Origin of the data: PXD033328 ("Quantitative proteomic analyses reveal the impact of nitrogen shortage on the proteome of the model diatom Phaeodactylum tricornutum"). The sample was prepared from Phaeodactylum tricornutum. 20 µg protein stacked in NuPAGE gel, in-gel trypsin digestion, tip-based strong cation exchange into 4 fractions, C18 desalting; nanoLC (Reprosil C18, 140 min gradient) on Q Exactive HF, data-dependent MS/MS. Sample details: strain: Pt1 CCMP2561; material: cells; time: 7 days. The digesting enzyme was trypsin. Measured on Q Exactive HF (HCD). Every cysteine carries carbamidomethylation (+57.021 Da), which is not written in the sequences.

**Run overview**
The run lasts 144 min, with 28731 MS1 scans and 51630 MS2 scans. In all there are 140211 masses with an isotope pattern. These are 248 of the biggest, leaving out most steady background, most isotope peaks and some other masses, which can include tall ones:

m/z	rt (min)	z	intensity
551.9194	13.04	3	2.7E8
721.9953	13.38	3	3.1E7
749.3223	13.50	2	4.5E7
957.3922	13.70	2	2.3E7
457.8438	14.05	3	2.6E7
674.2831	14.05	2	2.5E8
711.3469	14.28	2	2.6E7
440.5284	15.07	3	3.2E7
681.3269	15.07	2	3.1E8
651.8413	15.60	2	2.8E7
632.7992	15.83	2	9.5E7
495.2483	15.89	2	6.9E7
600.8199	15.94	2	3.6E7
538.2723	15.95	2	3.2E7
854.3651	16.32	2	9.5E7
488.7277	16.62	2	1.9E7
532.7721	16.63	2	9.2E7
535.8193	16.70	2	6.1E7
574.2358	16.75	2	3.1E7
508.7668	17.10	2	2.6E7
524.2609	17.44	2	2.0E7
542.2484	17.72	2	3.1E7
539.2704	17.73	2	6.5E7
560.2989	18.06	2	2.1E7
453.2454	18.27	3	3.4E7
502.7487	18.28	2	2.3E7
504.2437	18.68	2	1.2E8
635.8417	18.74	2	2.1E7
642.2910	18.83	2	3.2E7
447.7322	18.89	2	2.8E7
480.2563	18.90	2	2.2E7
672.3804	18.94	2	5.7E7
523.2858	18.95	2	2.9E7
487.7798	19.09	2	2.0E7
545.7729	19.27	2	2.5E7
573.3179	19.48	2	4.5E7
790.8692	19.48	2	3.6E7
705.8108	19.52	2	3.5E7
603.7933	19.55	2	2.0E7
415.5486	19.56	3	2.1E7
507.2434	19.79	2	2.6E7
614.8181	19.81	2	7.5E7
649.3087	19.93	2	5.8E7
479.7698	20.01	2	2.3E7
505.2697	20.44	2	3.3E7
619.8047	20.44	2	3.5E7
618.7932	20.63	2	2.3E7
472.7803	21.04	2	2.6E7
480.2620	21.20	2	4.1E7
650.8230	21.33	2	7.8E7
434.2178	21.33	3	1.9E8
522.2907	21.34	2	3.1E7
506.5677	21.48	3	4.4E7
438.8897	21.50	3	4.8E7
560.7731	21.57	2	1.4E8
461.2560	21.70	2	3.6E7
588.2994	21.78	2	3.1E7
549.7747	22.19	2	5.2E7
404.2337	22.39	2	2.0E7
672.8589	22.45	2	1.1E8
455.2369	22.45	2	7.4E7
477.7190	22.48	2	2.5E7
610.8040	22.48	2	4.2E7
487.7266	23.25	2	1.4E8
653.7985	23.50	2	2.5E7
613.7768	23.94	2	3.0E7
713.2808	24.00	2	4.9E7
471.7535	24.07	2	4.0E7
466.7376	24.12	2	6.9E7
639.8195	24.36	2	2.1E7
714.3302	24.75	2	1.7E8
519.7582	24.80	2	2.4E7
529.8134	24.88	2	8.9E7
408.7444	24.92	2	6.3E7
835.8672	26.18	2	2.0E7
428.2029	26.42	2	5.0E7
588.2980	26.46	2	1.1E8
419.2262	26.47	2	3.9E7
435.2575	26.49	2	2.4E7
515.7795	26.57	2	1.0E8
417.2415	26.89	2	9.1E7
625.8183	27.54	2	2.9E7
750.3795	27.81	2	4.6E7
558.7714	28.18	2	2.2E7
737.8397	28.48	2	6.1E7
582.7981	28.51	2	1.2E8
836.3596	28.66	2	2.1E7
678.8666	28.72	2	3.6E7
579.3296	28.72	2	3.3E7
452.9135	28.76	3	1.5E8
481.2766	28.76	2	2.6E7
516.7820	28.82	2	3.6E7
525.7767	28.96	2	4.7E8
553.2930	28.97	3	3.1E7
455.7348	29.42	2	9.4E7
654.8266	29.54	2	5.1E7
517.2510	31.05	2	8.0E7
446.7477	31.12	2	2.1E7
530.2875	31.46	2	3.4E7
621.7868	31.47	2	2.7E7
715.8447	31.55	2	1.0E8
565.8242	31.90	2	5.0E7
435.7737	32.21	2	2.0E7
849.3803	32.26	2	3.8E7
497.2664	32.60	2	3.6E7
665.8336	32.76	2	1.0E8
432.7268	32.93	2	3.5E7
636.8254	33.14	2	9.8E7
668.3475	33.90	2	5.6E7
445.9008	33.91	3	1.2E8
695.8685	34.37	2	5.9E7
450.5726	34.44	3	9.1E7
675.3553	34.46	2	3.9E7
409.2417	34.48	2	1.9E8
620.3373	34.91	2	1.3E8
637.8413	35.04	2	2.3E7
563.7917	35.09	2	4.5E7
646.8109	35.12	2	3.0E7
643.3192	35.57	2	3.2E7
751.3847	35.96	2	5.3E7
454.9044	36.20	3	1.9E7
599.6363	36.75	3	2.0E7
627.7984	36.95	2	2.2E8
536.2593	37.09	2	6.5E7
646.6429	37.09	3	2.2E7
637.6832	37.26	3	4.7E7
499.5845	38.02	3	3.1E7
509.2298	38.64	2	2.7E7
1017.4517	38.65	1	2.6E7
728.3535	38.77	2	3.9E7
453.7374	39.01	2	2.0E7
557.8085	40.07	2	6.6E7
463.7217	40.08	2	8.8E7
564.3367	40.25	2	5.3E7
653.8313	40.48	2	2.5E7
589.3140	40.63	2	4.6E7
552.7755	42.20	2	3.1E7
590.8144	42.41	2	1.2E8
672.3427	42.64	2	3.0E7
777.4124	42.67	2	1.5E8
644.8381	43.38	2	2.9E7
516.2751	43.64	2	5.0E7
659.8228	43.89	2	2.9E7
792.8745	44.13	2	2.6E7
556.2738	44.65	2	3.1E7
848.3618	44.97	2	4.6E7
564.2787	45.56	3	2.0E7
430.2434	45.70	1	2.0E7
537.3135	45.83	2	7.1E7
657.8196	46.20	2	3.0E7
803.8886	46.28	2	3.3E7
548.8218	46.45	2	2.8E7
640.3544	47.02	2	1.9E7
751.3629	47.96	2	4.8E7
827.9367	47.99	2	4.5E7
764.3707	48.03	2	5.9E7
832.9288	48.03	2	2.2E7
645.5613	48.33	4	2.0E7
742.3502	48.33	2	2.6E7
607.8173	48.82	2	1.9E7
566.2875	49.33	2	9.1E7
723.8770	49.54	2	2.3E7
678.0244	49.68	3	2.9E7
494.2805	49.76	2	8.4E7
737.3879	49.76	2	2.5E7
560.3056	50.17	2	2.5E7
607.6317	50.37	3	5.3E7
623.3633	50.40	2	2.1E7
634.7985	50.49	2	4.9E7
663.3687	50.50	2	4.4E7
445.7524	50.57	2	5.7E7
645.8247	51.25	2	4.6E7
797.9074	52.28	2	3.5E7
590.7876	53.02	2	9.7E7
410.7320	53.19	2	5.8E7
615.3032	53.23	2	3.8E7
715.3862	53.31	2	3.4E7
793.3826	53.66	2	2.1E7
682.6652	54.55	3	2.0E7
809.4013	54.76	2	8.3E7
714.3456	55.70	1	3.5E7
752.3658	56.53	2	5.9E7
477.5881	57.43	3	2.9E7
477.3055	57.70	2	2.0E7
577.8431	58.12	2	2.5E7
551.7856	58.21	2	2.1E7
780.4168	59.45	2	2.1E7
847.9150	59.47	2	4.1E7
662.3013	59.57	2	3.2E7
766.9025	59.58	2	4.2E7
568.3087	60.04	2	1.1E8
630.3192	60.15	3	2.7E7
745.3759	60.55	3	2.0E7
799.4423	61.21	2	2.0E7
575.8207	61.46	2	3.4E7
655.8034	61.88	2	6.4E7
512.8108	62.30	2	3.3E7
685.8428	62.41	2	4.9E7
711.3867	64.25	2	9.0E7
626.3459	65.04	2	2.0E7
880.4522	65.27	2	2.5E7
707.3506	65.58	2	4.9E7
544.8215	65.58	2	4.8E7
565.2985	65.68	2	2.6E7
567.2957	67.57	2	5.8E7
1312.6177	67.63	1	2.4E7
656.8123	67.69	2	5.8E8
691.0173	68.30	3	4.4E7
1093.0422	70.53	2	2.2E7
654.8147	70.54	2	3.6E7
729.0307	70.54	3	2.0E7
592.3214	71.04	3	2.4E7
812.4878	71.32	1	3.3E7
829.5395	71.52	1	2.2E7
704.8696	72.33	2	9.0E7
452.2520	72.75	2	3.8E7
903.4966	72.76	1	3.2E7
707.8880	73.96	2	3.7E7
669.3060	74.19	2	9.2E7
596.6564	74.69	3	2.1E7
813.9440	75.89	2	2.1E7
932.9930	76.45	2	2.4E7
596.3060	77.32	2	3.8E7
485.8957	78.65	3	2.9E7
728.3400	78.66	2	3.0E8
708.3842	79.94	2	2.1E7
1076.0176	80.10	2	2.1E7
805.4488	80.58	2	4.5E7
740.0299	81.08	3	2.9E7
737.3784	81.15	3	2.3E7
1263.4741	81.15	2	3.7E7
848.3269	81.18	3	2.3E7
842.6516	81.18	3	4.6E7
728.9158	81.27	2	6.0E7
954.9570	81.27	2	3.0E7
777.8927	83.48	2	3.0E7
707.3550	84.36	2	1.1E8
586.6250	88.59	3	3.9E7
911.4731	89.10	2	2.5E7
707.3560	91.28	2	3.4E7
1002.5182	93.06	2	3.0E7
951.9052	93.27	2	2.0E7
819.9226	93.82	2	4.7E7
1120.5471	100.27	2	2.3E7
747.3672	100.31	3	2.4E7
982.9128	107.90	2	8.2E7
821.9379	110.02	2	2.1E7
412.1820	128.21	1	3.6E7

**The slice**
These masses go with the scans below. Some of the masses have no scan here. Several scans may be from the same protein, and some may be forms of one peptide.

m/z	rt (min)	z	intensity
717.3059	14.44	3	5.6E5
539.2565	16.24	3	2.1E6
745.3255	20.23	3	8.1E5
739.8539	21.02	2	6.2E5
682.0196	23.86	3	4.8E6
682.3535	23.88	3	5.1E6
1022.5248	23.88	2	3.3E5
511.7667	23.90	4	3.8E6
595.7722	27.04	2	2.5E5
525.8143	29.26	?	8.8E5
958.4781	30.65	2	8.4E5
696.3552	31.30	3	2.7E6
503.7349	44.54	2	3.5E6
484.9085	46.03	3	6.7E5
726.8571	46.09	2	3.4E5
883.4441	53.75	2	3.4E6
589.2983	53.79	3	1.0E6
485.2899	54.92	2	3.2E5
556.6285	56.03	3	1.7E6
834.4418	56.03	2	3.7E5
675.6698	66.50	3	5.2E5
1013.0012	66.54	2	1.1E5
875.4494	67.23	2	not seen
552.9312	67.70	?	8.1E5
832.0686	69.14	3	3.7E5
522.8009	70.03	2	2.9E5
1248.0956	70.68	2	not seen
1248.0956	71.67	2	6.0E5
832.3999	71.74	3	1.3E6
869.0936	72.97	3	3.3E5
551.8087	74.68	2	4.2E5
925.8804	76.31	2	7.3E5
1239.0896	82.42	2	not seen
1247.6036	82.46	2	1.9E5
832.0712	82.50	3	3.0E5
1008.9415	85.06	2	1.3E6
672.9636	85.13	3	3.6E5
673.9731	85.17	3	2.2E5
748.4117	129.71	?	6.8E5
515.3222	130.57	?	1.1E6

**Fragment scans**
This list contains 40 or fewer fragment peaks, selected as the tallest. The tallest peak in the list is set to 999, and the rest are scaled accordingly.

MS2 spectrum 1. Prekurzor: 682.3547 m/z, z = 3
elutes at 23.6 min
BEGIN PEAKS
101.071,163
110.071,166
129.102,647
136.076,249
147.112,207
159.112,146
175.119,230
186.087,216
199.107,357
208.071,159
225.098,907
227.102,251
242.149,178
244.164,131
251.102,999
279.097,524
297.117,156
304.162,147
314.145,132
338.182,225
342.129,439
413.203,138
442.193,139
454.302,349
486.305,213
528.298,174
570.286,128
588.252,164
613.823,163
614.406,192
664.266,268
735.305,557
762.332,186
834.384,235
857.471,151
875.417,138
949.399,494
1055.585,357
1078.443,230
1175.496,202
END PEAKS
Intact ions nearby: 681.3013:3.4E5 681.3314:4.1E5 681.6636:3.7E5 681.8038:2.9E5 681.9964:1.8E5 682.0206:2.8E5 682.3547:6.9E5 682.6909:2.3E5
Peptide: DYLQGQIGNPTGADKPNKK selected as M+1 (0.90)
From: fructose-bisphosphate aldolase (Fba3, B7G4R3)
Fragment ions: 101.071: imm Q, 129.102: y1-H2O, 136.076: imm Y, 147.112: y1, 251.102: a2, 279.097: b2, 314.145: internal-QGQ, 442.193: internal-PTGAD, 486.305: y4, 528.298: y10++, 570.286: internal-PTGADK, 613.823: y12++, 614.406: y5, 857.471: y8, 875.417: b8, 1055.585: y10

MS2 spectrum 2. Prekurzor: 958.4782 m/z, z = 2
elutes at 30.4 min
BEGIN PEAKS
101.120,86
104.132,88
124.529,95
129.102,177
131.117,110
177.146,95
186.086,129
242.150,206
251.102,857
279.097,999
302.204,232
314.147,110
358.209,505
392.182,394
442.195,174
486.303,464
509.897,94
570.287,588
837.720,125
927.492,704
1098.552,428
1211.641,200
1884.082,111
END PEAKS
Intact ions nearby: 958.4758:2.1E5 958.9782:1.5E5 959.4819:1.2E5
Peptide: DYLQGQIGNPTGADKPNK (0.90)
From: fructose-bisphosphate aldolase (Fba3, B7G4R3)
Fragment ions: 129.102: y1-H2O, 186.086: internal-QG, 242.150: internal-LQ, 251.102: a2, 279.097: b2, 314.147: internal-QGQ, 358.209: y3, 392.182: b3, 442.195: internal-PTGAD, 486.303: y4, 570.287: internal-PTGADK, 927.492: y9, 1098.552: y11, 1211.641: y12

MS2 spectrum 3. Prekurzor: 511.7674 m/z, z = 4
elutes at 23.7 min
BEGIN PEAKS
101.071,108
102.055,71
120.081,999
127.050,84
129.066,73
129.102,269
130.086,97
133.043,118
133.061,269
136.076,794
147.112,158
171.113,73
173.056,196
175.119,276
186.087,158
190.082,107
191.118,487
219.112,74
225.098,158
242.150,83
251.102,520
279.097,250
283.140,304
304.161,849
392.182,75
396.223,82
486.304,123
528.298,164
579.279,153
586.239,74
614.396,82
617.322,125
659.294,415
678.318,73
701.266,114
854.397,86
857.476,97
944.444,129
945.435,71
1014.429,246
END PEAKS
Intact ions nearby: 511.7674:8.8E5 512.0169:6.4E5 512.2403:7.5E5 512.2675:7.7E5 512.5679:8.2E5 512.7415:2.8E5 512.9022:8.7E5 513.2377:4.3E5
Relative to scan 2, the neutral mass is about 128.10 Da heavier. Recurring here: scan 2's b2 and b3. Moved by the same mass: that scan's y3 to 486.304 (y4 here), y4 to 614.396 (y5 here).
Peptide: DYLQGQIGNPTGADKPNKK (0.90)
From: fructose-bisphosphate aldolase (Fba3, B7G4R3)
Fragment ions: 101.071: imm Q, 129.102: y1-H2O, 130.086: y1-NH3, 136.076: imm Y, 147.112: y1, 251.102: a2, 279.097: b2, 392.182: b3, 486.304: y4, 528.298: y10++, 614.396: y5, 857.476: y8

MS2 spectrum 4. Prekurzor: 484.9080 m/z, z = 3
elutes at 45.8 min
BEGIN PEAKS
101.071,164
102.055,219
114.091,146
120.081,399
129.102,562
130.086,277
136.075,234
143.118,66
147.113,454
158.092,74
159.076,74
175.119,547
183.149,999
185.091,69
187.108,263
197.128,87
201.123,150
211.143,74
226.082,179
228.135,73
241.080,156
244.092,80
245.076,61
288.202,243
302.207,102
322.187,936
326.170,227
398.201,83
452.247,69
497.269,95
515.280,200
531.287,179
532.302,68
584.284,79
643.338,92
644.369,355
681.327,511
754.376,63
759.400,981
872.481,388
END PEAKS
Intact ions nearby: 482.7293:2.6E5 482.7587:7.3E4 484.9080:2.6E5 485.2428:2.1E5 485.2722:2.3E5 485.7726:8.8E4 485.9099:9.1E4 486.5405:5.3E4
Peptide: KGETVQEPFDFR (0.99)
From: glycine--tRNA ligase (PHATRDRAFT_50885, B7FXK7)
Fragment ions: 101.071: imm Q, 102.055: imm E, 120.081: imm F, 158.092: y1-NH3, 175.119: y1, 322.187: y2, 398.201: b4-H2O, 497.269: b5-H2O, 515.280: b5, 584.284: y4, 643.338: b6, 681.327: y5, 754.376: b7-H2O
Likely co-fragmented peptide: PIDINELR, charge 2, m/z 485.27; its peaks: 211.143: b2, 288.202: y2, 326.170: b3, 531.287: y4, 644.369: y5, 759.400: y6, 872.481: y7

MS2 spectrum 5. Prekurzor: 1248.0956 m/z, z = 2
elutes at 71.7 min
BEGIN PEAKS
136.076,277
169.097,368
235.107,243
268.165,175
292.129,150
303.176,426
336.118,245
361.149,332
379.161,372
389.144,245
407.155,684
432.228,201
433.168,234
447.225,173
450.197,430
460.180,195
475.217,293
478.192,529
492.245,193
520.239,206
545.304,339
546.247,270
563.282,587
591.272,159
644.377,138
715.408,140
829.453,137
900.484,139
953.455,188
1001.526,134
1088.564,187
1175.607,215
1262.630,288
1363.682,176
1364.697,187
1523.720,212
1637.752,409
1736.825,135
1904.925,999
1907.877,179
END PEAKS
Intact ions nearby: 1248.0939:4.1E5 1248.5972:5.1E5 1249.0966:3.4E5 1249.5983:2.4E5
Peptide: AN(deam)GYAIPAVNCTSSSTANAVLEAGR (0.95)
From: fructose-bisphosphate aldolase (Fba3, B7G4R3)
Fragment ions: 136.076: imm Y, 169.097: internal-PA, 235.107: internal-YA, 268.165: internal-PAV, 292.129: internal-GYA, 303.176: y3, 336.118: internal-N(deam)GY, 379.161: a4, 389.144: b4-H2O, 407.155: b4, 432.228: y4, 450.197: a5, 460.180: b5-H2O, 478.192: b5, 545.304: y5, 563.282: a6, 591.272: b6, 644.377: y6, 715.408: y7, 829.453: y8, 900.484: y9, 1001.526: y10, 1088.564: y11, 1175.607: y12, 1262.630: y13, 1363.682: y14, 1364.697: y14 M+1, 1523.720: y15, 1637.752: y16, 1736.825: y17, 1904.925: y19

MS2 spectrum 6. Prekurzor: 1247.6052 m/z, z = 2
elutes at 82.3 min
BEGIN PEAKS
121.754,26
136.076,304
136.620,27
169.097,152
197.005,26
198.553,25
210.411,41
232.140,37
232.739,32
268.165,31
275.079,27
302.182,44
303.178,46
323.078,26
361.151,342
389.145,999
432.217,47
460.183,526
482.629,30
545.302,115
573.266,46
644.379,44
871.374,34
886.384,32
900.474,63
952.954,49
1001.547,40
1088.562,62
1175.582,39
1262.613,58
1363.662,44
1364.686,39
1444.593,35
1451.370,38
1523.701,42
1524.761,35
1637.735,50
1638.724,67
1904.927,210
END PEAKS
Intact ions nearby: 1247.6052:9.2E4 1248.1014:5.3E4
Relative to scan 5, this peptide measures about 0.98 Da lighter. The peaks in common include scan 5's y10, y11, y12, y13, y14, y15, y16 and y19.
Peptide: ANGYAIPAVNCTSSSTANAVLEAGR (0.99)
From: fructose-bisphosphate aldolase (Fba3, B7G4R3)
Fragment ions: 136.076: imm Y, 169.097: internal-PA, 232.140: y2, 268.165: internal-PAV, 275.079: internal-NC, 303.178: y3, 389.145: b4-NH3, 432.217: y4, 460.183: b5-NH3, 545.302: y5, 573.266: b6-NH3, 644.379: y6, 900.474: y9, 952.954: y19++, 1001.547: y10, 1088.562: y11, 1175.582: y12, 1262.613: y13, 1363.662: y14, 1523.701: y15, 1637.735: y16, 1638.724: y16 M+1, 1904.927: y19

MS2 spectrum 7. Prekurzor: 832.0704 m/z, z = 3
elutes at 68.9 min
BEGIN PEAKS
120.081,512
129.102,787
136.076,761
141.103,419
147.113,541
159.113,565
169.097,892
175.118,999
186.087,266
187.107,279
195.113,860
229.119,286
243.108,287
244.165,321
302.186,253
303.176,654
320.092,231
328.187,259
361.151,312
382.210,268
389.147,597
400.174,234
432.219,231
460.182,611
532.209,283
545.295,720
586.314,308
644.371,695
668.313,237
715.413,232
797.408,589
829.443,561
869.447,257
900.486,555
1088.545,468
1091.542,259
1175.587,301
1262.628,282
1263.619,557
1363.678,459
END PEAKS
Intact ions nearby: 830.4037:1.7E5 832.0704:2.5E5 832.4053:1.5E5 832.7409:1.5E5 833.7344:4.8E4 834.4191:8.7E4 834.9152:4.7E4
The same neutral mass as scan 6, at another charge, but 13 min earlier. The peaks in common include scan 6's y3, y4, y6, y9, y12, y13 and y14.
Peptide: ANGYAIPAVNCTSSSTANAVLEAGR (0.99)
From: fructose-bisphosphate aldolase (Fba3, B7G4R3)
Fragment ions: 136.076: imm Y, 141.103: internal-PA-CO, 169.097: internal-PA, 175.118: y1, 186.087: b2, 243.108: b3, 303.176: y3, 382.210: internal-PAVN, 389.147: b4-NH3, 432.219: y4, 460.182: b5-NH3, 644.371: y6, 715.413: y7, 829.443: y8, 900.486: y9, 1175.587: y12, 1262.628: y13, 1363.678: y14

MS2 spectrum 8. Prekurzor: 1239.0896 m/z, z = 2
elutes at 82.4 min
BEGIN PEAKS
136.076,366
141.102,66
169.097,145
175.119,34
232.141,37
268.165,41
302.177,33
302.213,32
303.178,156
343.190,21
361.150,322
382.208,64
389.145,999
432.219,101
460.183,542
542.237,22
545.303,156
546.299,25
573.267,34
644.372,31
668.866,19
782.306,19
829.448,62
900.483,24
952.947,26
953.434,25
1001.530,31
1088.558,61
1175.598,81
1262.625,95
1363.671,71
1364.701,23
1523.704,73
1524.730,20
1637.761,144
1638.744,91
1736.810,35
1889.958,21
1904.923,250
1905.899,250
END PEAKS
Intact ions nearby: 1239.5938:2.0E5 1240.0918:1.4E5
Against scan 7, this peptide measures about 17.02 Da lighter. Recurring here: that scan's y3, y4, y6, y8, y9, y12, y13 and y14.
Peptide: AN(-nh3)GYAIPAVNCTSSSTANAVLEAGR (0.70)
From: fructose-bisphosphate aldolase (Fba3, B7G4R3), if the peptide is right
Fragment ions: 136.076: imm Y, 141.102: internal-PA-CO, 169.097: internal-PA, 175.119: y1, 232.141: y2, 268.165: internal-PAV, 303.178: y3, 361.150: a4, 382.208: internal-PAVN, 389.145: b4, 432.219: y4, 460.183: b5, 542.237: internal-PAVNC, 545.303: y5, 573.267: b6, 644.372: y6, 829.448: y8, 900.483: y9, 952.947: y19++, 1001.530: y10, 1088.558: y11, 1175.598: y12, 1262.625: y13, 1363.671: y14, 1523.704: y15, 1637.761: y16, 1736.810: y17, 1904.923: y19

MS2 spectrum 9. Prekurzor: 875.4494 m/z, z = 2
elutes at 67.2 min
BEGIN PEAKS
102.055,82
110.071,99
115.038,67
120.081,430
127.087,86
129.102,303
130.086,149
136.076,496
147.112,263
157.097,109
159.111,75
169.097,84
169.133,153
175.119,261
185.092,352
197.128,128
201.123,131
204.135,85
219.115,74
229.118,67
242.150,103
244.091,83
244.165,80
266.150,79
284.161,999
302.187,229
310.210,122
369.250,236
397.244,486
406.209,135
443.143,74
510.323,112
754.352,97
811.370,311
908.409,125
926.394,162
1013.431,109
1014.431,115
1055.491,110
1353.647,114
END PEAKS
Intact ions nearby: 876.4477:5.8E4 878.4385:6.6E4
Peptide: SPVIIQVSN(deam)GGGSFMAGK (0.99)
From: fructose-bisphosphate aldolase (Fba3, B7G4R3)
Fragment ions: 120.081: imm F, 129.102: y1-H2O, 130.086: y1-NH3, 147.112: y1, 157.097: a2, 169.133: internal-PV-CO, 185.092: b2, 197.128: internal-PV, 204.135: y2, 242.150: internal-IQ, 266.150: b3-H2O, 284.161: b3, 310.210: internal-PVI, 369.250: a4, 397.244: b4, 406.209: y4, 510.323: b5, 754.352: y8, 811.370: y9, 908.409: y10-H2O, 926.394: y10, 1013.431: y11, 1014.431: y11 M+1, 1353.647: y14

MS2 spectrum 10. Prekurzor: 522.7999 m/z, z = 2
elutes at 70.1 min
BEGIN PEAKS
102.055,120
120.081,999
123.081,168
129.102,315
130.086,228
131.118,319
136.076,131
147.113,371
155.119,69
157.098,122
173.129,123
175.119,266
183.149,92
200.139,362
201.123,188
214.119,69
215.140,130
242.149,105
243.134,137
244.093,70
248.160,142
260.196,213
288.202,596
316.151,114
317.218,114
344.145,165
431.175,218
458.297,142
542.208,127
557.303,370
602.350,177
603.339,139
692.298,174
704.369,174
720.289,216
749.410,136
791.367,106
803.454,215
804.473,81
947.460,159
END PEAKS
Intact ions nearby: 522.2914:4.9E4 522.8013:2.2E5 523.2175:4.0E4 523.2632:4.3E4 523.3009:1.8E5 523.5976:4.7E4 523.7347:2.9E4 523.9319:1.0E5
Peptide: IQSLDDLLK (0.99)
From: Translocation protein SEC62 (PTTT1_LOCUS24833, A0A8J9TMV7)
Fragment ions: 129.102: y1-H2O, 130.086: y1-NH3, 147.113: y1, 242.149: b2, 260.196: y2, 316.151: internal-SLD, 344.145: internal-LDD, 431.175: internal-SLDD, 557.303: b5, 603.339: y5, 803.454: y7

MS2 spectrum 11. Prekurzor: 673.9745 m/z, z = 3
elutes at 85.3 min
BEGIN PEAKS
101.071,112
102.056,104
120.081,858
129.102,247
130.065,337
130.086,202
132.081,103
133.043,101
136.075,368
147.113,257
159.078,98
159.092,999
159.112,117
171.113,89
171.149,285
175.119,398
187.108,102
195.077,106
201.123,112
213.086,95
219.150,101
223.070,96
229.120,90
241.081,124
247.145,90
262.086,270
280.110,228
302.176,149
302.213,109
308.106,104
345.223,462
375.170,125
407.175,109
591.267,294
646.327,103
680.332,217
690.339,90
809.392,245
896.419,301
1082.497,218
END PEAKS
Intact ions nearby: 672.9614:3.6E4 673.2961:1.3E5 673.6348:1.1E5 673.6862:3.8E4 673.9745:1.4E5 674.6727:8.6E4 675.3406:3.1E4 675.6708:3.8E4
Peptide: M(ox)NIDTDTQWSYWDGLR selected as M+3 (0.90)
From: fructose-bisphosphate aldolase (Fba3, B7G4R3)
Fragment ions: 101.071: imm Q, 136.075: imm Y, 159.092: imm W, 171.113: internal-GL, 175.119: y1, 201.123: internal-ID-CO, 229.120: internal-ID, 262.086: b2, 345.223: y3, 375.170: b3, 646.327: y5, 809.392: y6, 896.419: y7, 1082.497: y8

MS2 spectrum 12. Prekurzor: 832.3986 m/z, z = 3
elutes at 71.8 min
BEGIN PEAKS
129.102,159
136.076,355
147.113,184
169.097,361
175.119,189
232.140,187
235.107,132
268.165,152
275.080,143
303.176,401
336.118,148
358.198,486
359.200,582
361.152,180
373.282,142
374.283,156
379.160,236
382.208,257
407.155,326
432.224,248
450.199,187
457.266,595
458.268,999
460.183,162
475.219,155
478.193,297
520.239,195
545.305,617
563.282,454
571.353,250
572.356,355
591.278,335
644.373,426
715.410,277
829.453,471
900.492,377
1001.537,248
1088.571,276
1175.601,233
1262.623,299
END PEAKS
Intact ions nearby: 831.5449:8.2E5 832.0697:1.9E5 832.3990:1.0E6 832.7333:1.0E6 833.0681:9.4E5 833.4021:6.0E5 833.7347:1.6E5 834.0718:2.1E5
Same neutral mass as scan 5, in a different charge state and at about the same time. The peaks in common include scan 5's y6, y7, y8, y9, y10, y11, y12 and y13.
Peptide: AN(deam)GYAIPAVNCTSSSTANAVLEAGR (0.95)
From: fructose-bisphosphate aldolase (Fba3, B7G4R3)
Fragment ions: 136.076: imm Y, 169.097: internal-PA, 175.119: y1, 232.140: y2, 235.107: internal-YA, 268.165: internal-PAV, 275.080: internal-NC, 303.176: y3, 336.118: internal-N(deam)GY, 379.160: a4, 382.208: internal-PAVN, 407.155: b4, 432.224: y4, 450.199: a5, 460.183: b5-H2O, 478.193: b5, 545.305: y5, 563.282: a6, 591.278: b6, 644.373: y6, 715.410: y7, 829.453: y8, 900.492: y9, 1001.537: y10, 1088.571: y11, 1175.601: y12, 1262.623: y13

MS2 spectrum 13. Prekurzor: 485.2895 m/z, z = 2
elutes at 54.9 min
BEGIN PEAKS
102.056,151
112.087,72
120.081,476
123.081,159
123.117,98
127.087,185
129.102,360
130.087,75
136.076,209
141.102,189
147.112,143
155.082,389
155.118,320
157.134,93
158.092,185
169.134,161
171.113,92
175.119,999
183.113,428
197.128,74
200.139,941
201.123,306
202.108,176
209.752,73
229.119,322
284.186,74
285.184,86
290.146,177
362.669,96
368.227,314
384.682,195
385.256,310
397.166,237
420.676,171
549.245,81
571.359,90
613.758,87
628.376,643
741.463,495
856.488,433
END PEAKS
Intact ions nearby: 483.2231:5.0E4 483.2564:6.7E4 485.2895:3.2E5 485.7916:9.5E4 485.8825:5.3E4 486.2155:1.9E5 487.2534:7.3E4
Peptide: IDLGSVPIR (0.99)
From: Uncharacterized protein (PHATRDRAFT_50498, B7GEA4)
Fragment ions: 112.087: imm R-NH3, 158.092: y1-NH3, 169.134: internal-VP-CO, 171.113: internal-LG, 175.119: y1, 197.128: internal-VP, 201.123: a2, 229.119: b2, 368.227: y3-NH3, 385.256: y3, 571.359: y5, 628.376: y6, 741.463: y7, 856.488: y8

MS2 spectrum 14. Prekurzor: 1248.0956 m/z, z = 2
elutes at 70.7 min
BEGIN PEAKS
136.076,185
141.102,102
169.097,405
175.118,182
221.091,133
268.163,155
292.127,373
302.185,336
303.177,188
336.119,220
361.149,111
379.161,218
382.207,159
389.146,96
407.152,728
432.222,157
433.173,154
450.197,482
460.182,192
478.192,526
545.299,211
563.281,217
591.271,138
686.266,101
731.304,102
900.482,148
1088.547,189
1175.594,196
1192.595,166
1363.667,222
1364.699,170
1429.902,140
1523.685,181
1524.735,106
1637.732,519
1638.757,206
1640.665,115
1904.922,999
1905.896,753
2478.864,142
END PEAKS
The same precursor as scan 5. The peaks in common include scan 5's y4, y5, y9, y11, y12, y14, y16 and y19.
Peptide: AN(deam)GYAIPAVNCTSSSTANAVLEAGR (0.95)
From: fructose-bisphosphate aldolase (Fba3, B7G4R3)
Fragment ions: 136.076: imm Y, 141.102: internal-PA-CO, 169.097: internal-PA, 175.118: y1, 221.091: internal-GY, 268.163: internal-PAV, 292.127: internal-GYA, 303.177: y3, 336.119: internal-N(deam)GY, 379.161: a4, 382.207: internal-PAVN, 389.146: b4-H2O, 407.152: b4, 432.222: y4, 450.197: a5, 460.182: b5-H2O, 478.192: b5, 545.299: y5, 563.281: a6, 591.271: b6, 900.482: y9, 1088.547: y11, 1175.594: y12, 1363.667: y14, 1523.685: y15, 1637.732: y16, 1904.922: y19

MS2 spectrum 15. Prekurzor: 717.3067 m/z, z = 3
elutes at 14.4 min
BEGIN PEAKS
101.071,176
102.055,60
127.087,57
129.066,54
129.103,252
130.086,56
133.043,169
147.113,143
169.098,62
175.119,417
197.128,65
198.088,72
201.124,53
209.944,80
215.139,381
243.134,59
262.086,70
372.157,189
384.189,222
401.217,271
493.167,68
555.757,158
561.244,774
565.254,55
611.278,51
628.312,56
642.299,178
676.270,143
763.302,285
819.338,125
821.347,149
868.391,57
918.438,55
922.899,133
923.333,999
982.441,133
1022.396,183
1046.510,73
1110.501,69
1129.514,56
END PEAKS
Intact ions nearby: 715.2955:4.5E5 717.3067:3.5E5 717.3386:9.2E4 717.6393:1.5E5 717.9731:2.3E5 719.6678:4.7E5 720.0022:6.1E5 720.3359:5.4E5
Peptide: ELM(ox)NRPENQVCSDCPER (0.99)
From: Arf-GAP domain-containing protein (PHATRDRAFT_21791, B7G4D3)
Fragment ions: 101.071: imm Q, 102.055: a1, 133.043: imm C(cam), 175.119: y1, 215.139: a2, 243.134: b2, 262.086: internal-M(ox)N, 372.157: b3-H2O, 384.189: y3-NH3, 401.217: y3, 555.757: b9-H2O++, 561.244: y4, 642.299: b5-H2O, 676.270: y5, 763.302: y6, 868.391: b7-H2O, 923.333: y7, 982.441: b8-H2O, 1022.396: y8, 1110.501: b9-H2O

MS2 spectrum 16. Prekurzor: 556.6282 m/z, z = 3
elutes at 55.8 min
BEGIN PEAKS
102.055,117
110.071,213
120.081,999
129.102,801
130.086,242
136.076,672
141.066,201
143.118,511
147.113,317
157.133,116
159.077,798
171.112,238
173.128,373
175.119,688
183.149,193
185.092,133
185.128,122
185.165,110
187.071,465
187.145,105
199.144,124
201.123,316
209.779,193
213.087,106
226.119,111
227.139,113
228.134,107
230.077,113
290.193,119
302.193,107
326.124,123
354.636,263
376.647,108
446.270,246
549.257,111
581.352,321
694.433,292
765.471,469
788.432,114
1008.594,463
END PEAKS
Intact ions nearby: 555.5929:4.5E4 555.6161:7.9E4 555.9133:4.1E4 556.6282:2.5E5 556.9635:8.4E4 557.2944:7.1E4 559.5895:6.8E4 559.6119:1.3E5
Peptide: DADSATVGSVALAVHVR (0.90)
From: fructose-bisphosphate aldolase (Fba3, B7G4R3)
Fragment ions: 110.071: imm H, 159.077: a2, 175.119: y1, 187.071: b2, 581.352: y5, 694.433: y6, 765.471: y7, 1008.594: y10

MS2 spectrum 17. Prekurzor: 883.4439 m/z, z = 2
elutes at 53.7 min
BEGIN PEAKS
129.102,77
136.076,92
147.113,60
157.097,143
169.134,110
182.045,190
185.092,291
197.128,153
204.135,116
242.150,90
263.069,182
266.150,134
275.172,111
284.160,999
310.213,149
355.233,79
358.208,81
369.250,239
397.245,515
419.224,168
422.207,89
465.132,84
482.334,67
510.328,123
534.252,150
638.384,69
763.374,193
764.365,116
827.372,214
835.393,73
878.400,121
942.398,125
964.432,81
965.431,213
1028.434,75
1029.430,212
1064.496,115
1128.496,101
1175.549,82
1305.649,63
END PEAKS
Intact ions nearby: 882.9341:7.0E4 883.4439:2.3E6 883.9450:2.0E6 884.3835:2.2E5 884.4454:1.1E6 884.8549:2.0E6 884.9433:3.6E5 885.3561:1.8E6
Relative to scan 9, this peptide measures about 15.99 Da heavier. Recurring here: scan 9's b2, b3, b4, b5, y1 and y2. Moved by the same mass: scan 9's y4 to 422.207, y9 to 827.372, y10 to 942.398, y11 to 1029.430.
Peptide: SPVIIQVSN(deam)GGGSFM(ox)AGK (0.99)
From: fructose-bisphosphate aldolase (Fba3, B7G4R3)
Fragment ions: 129.102: y1-H2O, 147.113: y1, 157.097: a2, 169.134: internal-PV-CO, 185.092: b2, 197.128: internal-PV, 204.135: y2, 242.150: internal-IQ, 266.150: b3-H2O, 275.172: y3, 284.160: b3, 310.213: internal-PVI, 355.233: internal-IIQ, 358.208: y4-CH4SO, 369.250: a4, 397.245: b4, 422.207: y4, 482.334: a5, 510.328: b5, 638.384: b6, 763.374: y9-CH4SO, 827.372: y9, 878.400: y10-CH4SO, 942.398: y10, 965.431: y11-CH4SO, 1029.430: y11, 1064.496: y12-CH4SO, 1128.496: y12, 1305.649: y14-CH4SO

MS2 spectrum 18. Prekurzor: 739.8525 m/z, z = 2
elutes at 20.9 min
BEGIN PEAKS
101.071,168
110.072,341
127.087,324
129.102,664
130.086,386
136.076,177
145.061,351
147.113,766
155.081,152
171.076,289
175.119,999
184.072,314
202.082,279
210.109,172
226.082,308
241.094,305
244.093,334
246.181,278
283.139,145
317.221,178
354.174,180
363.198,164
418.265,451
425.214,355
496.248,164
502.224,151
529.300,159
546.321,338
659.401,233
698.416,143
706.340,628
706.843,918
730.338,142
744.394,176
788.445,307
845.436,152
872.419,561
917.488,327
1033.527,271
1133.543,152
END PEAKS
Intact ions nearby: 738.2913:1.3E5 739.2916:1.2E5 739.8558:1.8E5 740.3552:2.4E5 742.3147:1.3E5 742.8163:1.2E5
Peptide: GGSGSTDEEIQTAVK (0.99)
From: fructose-bisphosphate aldolase (Fba3, B7G4R3)
Fragment ions: 101.071: imm Q, 129.102: y1-H2O, 130.086: y1-NH3, 147.113: y1, 184.072: b3-H2O, 202.082: b3, 241.094: b4-H2O, 246.181: y2, 317.221: y3, 418.265: y4, 529.300: y5-NH3, 546.321: y5, 659.401: y6, 788.445: y7, 917.488: y8

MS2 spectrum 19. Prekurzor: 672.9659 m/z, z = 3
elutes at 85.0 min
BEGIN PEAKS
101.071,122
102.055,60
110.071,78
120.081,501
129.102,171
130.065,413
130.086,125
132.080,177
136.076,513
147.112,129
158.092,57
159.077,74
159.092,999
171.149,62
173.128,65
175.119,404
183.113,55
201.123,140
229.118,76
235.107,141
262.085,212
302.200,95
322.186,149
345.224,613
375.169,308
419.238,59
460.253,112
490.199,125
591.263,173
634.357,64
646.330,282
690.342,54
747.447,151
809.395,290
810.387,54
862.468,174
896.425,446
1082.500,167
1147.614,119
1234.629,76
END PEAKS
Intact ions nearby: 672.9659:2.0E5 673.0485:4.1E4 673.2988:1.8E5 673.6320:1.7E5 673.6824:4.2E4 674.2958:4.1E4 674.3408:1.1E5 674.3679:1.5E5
Peptide: M(ox)NIDTDTQWSYWDGLR (0.99)
From: fructose-bisphosphate aldolase (Fba3, B7G4R3)
Fragment ions: 101.071: imm Q, 136.076: imm Y, 158.092: y1-NH3, 159.092: imm W, 175.119: y1, 201.123: internal-ID-CO, 229.118: internal-ID, 262.085: b2, 345.224: y3, 375.169: b3, 460.253: y4, 490.199: b4, 646.330: y5, 809.395: y6, 896.425: y7, 1082.500: y8

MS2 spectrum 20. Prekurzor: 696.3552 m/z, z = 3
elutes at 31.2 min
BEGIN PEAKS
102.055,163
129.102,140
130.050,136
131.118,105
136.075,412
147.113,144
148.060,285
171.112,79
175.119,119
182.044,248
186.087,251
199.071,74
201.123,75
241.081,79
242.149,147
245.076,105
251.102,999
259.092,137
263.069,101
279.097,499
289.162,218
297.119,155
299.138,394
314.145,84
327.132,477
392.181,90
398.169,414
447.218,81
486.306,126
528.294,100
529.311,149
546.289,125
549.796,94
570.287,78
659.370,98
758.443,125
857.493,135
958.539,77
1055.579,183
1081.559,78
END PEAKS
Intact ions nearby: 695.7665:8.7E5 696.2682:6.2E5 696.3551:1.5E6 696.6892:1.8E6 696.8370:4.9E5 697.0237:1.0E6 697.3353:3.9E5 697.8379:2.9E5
Peptide: unassigned

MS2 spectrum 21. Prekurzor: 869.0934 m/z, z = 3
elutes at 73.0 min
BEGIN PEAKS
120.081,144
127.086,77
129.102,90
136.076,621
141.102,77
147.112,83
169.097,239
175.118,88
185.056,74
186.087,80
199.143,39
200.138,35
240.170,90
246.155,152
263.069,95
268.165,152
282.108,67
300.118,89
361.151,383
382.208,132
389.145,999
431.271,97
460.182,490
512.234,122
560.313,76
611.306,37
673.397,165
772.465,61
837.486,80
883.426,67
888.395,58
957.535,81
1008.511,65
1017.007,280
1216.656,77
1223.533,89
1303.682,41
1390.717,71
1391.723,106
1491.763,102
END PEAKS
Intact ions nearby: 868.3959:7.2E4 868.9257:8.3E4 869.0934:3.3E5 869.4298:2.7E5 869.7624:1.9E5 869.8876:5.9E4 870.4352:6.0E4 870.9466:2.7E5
Peptide: AN(-nh3)GYAIPAVNCTSSSTANAVLEAGRK (0.45)
From: fructose-bisphosphate aldolase (Fba3, B7G4R3), if the peptide is right
Fragment ions: 129.102: y1-H2O, 136.076: imm Y, 141.102: internal-PA-CO, 147.112: y1, 169.097: internal-PA, 186.087: internal-AN, 268.165: internal-PAV, 361.151: a4, 382.208: internal-PAVN, 389.145: b4, 431.271: y4, 460.182: b5, 560.313: y5, 673.397: y6, 772.465: y7, 883.426: y17++, 957.535: y9, 1017.007: y20++, 1216.656: y12, 1303.682: y13, 1390.717: y14, 1391.723: y14 M+1, 1491.763: y15

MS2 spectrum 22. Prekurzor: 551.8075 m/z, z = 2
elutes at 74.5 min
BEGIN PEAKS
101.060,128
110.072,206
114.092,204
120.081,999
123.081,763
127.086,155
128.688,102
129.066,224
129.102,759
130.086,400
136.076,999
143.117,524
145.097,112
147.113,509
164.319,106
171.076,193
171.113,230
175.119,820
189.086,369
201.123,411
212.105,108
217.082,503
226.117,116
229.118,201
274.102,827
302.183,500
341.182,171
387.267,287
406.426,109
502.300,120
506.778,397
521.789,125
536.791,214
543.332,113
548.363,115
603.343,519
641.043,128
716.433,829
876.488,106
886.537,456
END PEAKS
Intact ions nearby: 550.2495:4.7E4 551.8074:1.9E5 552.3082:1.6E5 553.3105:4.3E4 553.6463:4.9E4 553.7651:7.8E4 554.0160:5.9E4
Peptide: TDGLLTDLVR (0.99)
From: Uncharacterized protein (PHATRDRAFT_50498, B7GEA4)
Fragment ions: 175.119: y1, 189.086: a2, 217.082: b2, 274.102: b3, 387.267: y3, 502.300: y4, 603.343: y5, 716.433: y6, 886.537: y8

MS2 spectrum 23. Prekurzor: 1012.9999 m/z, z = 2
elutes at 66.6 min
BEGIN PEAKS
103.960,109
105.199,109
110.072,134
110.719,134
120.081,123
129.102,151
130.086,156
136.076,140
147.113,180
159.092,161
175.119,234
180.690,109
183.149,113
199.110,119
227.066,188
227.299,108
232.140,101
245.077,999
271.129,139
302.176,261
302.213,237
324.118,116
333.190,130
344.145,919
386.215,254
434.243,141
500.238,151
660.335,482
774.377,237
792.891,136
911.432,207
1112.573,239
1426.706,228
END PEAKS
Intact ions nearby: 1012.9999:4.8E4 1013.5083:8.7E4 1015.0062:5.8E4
Peptide: EDVVGVDSSIIHNPETWK (0.99)
From: glycine--tRNA ligase (PHATRDRAFT_50885, B7FXK7)
Fragment ions: 110.072: imm H, 129.102: y1-H2O, 130.086: y1-NH3, 147.113: y1, 159.092: imm W, 227.066: b2-H2O, 245.077: b2, 333.190: y2, 344.145: b3, 434.243: y3, 500.238: b5, 660.335: y5, 774.377: y6, 911.432: y7, 1426.706: y12

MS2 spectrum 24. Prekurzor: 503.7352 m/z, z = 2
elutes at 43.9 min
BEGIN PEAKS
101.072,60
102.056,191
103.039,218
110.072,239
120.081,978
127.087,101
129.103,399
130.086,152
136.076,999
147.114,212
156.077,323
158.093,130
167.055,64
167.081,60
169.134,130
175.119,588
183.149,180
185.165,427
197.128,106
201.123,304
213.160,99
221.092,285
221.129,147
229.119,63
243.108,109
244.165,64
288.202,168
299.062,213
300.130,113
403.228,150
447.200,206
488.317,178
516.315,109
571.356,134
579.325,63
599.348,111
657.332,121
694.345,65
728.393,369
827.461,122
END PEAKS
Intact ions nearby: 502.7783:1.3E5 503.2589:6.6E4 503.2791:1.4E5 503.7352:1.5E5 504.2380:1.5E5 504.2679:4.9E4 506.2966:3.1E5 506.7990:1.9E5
Peptide: YGEPLFGSH (0.99)
From: fructose-bisphosphate aldolase (Fba3, B7G4R3)
Fragment ions: 102.056: imm E, 110.072: imm H, 120.081: imm F, 136.076: imm Y, 156.077: y1, 221.092: b2, 243.108: y2, 300.130: y3, 447.200: y4, 657.332: y6

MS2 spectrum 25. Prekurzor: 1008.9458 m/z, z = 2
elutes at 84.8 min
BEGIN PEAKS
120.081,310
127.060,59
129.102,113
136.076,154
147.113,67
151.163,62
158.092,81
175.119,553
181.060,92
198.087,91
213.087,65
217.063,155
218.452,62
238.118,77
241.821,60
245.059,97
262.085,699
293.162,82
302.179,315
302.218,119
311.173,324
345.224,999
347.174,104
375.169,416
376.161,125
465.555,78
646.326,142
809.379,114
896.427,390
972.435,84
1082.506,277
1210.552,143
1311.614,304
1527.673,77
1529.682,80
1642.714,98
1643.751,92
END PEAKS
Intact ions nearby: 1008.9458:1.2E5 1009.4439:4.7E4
Same neutral mass as scan 19, at another charge and at about the same time. Recurring here: that scan's b2, b3, y1, y3, y5, y6, y7 and y8.
Peptide: M(ox)NIDTDTQWSYWDGLR (0.99)
From: fructose-bisphosphate aldolase (Fba3, B7G4R3)
Fragment ions: 136.076: imm Y, 158.092: y1-NH3, 175.119: y1, 198.087: b2-CH4SO, 245.059: b2-NH3, 262.085: b2, 311.173: b3-CH4SO, 345.224: y3, 347.174: a3, 375.169: b3, 646.326: y5, 809.379: y6, 896.427: y7, 1082.506: y8, 1210.552: y9, 1311.614: y10, 1527.673: y12, 1642.714: y13

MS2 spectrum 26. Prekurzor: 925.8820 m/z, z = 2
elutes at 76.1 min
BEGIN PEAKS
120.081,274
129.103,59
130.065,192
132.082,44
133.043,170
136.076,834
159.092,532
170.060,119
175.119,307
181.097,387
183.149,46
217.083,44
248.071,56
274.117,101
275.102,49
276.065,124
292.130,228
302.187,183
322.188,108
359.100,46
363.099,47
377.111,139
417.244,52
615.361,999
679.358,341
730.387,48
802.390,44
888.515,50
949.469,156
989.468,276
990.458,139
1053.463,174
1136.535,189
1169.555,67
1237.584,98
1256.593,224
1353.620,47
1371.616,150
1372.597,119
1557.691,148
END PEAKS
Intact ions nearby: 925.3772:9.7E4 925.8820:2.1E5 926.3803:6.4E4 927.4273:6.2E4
Peptide: not identified
Part of the spectrum fits: YQWDSGYFQQEIER, charge 2, m/z 924.91; its peaks: 175.119: y1, 292.130: b2, 417.244: y3, 949.469: y7, 1169.555: y9, 1256.593: y10, 1371.616: y11, 1557.691: y12

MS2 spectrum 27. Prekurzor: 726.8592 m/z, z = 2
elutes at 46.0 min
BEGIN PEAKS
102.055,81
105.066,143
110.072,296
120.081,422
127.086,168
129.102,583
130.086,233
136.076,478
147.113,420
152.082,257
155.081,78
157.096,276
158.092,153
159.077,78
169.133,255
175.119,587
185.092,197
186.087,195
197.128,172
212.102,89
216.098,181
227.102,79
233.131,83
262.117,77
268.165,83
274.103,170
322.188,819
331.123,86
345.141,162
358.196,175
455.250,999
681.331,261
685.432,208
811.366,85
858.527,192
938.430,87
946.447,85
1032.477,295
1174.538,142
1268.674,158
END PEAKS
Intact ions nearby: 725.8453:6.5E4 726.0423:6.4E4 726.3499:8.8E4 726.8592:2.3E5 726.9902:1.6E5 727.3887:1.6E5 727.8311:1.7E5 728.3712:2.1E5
Same neutral mass as scan 4, in a different charge state and at about the same time. Shared peaks include scan 4's y1, y2 and y5.
Peptide: KGETVQEPFDFR (0.90)
From: glycine--tRNA ligase (PHATRDRAFT_50885, B7FXK7)
Fragment ions: 102.055: imm E, 120.081: imm F, 158.092: y1-NH3, 175.119: y1, 322.188: y2, 681.331: y5, 938.430: y7

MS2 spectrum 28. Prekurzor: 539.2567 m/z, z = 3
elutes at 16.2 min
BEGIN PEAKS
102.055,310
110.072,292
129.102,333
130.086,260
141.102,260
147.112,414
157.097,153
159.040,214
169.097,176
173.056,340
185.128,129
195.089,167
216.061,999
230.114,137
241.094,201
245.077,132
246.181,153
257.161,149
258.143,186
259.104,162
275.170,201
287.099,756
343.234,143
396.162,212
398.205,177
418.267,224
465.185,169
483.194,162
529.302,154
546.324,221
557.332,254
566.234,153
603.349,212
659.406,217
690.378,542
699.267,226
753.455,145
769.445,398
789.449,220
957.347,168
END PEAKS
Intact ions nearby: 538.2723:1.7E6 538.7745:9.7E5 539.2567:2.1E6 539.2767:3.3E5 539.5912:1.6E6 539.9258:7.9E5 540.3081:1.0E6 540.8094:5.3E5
Against scan 18, the neutral mass is about 137.06 Da heavier. Shared peaks include that scan's y1, y2, y4, y5 and y6.
Peptide: HGGSGSTDEEIQTAVK (0.99)
From: fructose-bisphosphate aldolase (Fba3, B7G4R3)
Fragment ions: 102.055: imm E, 110.072: imm H, 129.102: y1-H2O, 130.086: y1-NH3, 147.112: y1, 195.089: b2, 246.181: y2, 259.104: internal-GGSG, 396.162: b5, 418.267: y4, 465.185: b6-H2O, 483.194: b6, 529.302: y5-NH3, 546.324: y5, 566.234: b7-H2O, 659.406: y6, 699.267: b8, 957.347: b10

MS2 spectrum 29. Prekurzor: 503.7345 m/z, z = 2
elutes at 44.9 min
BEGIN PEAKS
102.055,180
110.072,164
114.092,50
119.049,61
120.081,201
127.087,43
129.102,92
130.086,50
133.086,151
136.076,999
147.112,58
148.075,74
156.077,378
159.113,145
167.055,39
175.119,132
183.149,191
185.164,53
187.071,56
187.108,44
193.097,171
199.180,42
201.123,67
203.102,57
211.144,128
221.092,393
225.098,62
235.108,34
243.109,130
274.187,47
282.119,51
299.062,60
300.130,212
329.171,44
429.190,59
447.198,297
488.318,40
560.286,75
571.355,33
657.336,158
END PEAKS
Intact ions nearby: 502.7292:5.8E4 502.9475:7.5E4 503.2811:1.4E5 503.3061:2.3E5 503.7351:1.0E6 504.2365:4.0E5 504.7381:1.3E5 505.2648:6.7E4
Same precursor as scan 24. Recurring here: that scan's b2, y1, y2, y3, y4 and y6.
Peptide: YGEPLFGSH (0.99)
From: fructose-bisphosphate aldolase (Fba3, B7G4R3)
Fragment ions: 102.055: imm E, 110.072: imm H, 120.081: imm F, 136.076: imm Y, 156.077: y1, 183.149: internal-PL-CO, 187.071: internal-GE, 193.097: a2, 211.144: internal-PL, 221.092: b2, 225.098: y2-H2O, 243.109: y2, 282.119: y3-H2O, 300.130: y3, 329.171: y6++, 429.190: y4-H2O, 447.198: y4, 560.286: y5, 657.336: y6

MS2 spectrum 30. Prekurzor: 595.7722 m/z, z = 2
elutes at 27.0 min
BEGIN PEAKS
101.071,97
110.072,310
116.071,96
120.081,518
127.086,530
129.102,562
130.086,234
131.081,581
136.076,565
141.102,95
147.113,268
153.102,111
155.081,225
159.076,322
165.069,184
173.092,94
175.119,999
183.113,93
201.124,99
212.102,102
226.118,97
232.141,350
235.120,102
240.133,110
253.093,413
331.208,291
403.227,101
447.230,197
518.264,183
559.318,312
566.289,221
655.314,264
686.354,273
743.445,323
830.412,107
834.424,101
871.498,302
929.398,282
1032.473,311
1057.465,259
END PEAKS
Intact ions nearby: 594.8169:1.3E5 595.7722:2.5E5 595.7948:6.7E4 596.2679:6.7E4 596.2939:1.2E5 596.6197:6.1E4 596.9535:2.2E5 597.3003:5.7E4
Peptide: SASDTYYLDR (0.99)
From: phenylalanine--tRNA ligase (PTTT1_LOCUS8898, A0A8J9X231)
Fragment ions: 131.081: a2, 136.076: imm Y, 159.076: b2, 175.119: y1, 403.227: y3, 566.289: y4, 830.412: y6, 1032.473: y8

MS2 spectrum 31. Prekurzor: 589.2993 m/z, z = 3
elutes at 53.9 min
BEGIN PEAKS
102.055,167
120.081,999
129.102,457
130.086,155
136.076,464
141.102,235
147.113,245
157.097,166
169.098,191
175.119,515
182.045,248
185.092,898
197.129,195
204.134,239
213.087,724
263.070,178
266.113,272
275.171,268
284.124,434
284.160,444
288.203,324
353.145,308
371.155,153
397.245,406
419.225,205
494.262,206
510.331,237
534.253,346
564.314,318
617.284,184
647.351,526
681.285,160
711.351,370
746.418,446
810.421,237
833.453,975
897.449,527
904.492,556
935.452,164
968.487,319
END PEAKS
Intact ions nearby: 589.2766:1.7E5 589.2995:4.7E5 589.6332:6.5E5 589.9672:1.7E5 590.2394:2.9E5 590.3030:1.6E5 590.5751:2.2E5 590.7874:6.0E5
Same neutral mass as scan 17, at another charge and at about the same time. Recurring here: scan 17's b2, b3, b4, b5, y1, y2 and y3.
Peptide: SPVIIQVSN(deam)GGGSFM(ox)AGK (0.80) / SPVIIQ(deam)VSNGGGSFM(ox)AGK (0.05)
From: fructose-bisphosphate aldolase (Fba3, B7G4R3)
Fragment ions (top candidate): 120.081: imm F, 129.102: y1-H2O, 130.086: y1-NH3, 147.113: y1, 157.097: a2, 185.092: b2, 204.134: y2, 275.171: y3, 284.160: b3, 397.245: b4, 510.331: b5

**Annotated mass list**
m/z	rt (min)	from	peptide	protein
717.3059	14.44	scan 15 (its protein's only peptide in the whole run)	ELM(ox)NRPENQVCSDCPER	Arf-GAP domain-containing protein (B7G4D3) (rests on one peptide)
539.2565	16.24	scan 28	HGGSGSTDEEIQTAVK	Fba3
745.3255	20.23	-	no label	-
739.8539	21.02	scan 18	GGSGSTDEEIQTAVK	Fba3
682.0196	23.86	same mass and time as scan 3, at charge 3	DYLQGQIGNPTGADKPNKK	Fba3
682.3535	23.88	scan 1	DYLQGQIGNPTGADKPNKK selected as M+1	Fba3
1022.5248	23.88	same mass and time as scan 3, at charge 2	DYLQGQIGNPTGADKPNKK	Fba3
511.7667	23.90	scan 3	DYLQGQIGNPTGADKPNKK	Fba3
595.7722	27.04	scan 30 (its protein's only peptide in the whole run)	SASDTYYLDR	phenylalanine--tRNA ligase (A0A8J9X231) (rests on one peptide)
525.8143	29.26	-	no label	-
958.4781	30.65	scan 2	DYLQGQIGNPTGADKPNK	Fba3
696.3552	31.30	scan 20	no label	-
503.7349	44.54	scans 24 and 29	YGEPLFGSH	Fba3
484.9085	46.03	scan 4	KGETVQEPFDFR	glycine--tRNA ligase (B7FXK7)
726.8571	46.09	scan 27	KGETVQEPFDFR	glycine--tRNA ligase (B7FXK7)
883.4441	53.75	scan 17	SPVIIQVSN(deam)GGGSFM(ox)AGK	Fba3
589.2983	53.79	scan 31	SPVIIQVSN(deam)GGGSFM(ox)AGK (uncertain)	Fba3
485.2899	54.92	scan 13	IDLGSVPIR	Uncharacterized protein (B7GEA4)
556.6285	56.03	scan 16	DADSATVGSVALAVHVR	Fba3
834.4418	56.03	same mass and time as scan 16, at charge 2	DADSATVGSVALAVHVR	Fba3
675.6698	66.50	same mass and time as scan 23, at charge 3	EDVVGVDSSIIHNPETWK	glycine--tRNA ligase (B7FXK7)
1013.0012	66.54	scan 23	EDVVGVDSSIIHNPETWK	glycine--tRNA ligase (B7FXK7)
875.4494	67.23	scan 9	SPVIIQVSN(deam)GGGSFMAGK	Fba3
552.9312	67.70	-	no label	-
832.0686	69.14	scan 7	ANGYAIPAVNCTSSSTANAVLEAGR	Fba3
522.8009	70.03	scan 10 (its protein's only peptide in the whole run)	IQSLDDLLK	Translocation protein SEC62 (A0A8J9TMV7) (rests on one peptide)
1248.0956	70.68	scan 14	AN(deam)GYAIPAVNCTSSSTANAVLEAGR	Fba3
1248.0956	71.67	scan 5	AN(deam)GYAIPAVNCTSSSTANAVLEAGR	Fba3
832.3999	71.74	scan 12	AN(deam)GYAIPAVNCTSSSTANAVLEAGR	Fba3
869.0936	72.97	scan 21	AN(-nh3)GYAIPAVNCTSSSTANAVLEAGRK (only a guess)	Fba3, if the peptide is right
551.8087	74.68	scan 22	TDGLLTDLVR	Uncharacterized protein (B7GEA4)
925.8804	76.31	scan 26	no label	-
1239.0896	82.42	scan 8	AN(-nh3)GYAIPAVNCTSSSTANAVLEAGR (uncertain)	Fba3, if the peptide is right
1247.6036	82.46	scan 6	ANGYAIPAVNCTSSSTANAVLEAGR	Fba3
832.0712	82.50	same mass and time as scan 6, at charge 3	ANGYAIPAVNCTSSSTANAVLEAGR	Fba3
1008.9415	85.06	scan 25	M(ox)NIDTDTQWSYWDGLR	Fba3
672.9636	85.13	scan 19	M(ox)NIDTDTQWSYWDGLR	Fba3
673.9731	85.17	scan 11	M(ox)NIDTDTQWSYWDGLR selected as M+3	Fba3
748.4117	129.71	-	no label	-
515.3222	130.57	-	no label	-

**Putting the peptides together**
- Scans 1, 2, 3, 5, 6, 7, 9, 11, 12, 14, 16, 17, 18, 19, 24, 25, 28, 29 and 31: 9 peptides of fructose-bisphosphate aldolase (Fba3, B7G4R3). These scans cover residues 27-51, 55-72, 76-92, 131-139, 263-278, 284-299 and 307-325 of its 400 residues. Scans 8 and 21 may belong here too.
- Scans 4, 23 and 27: 2 peptides of glycine--tRNA ligase (PHATRDRAFT_50885, B7FXK7). These scans cover residues 131-148 and 220-231 of its 602 residues.
- Scans 13 and 22: 2 peptides of Uncharacterized protein (PHATRDRAFT_50498, B7GEA4). These scans cover residues 60-69 and 106-114 of its 682 residues.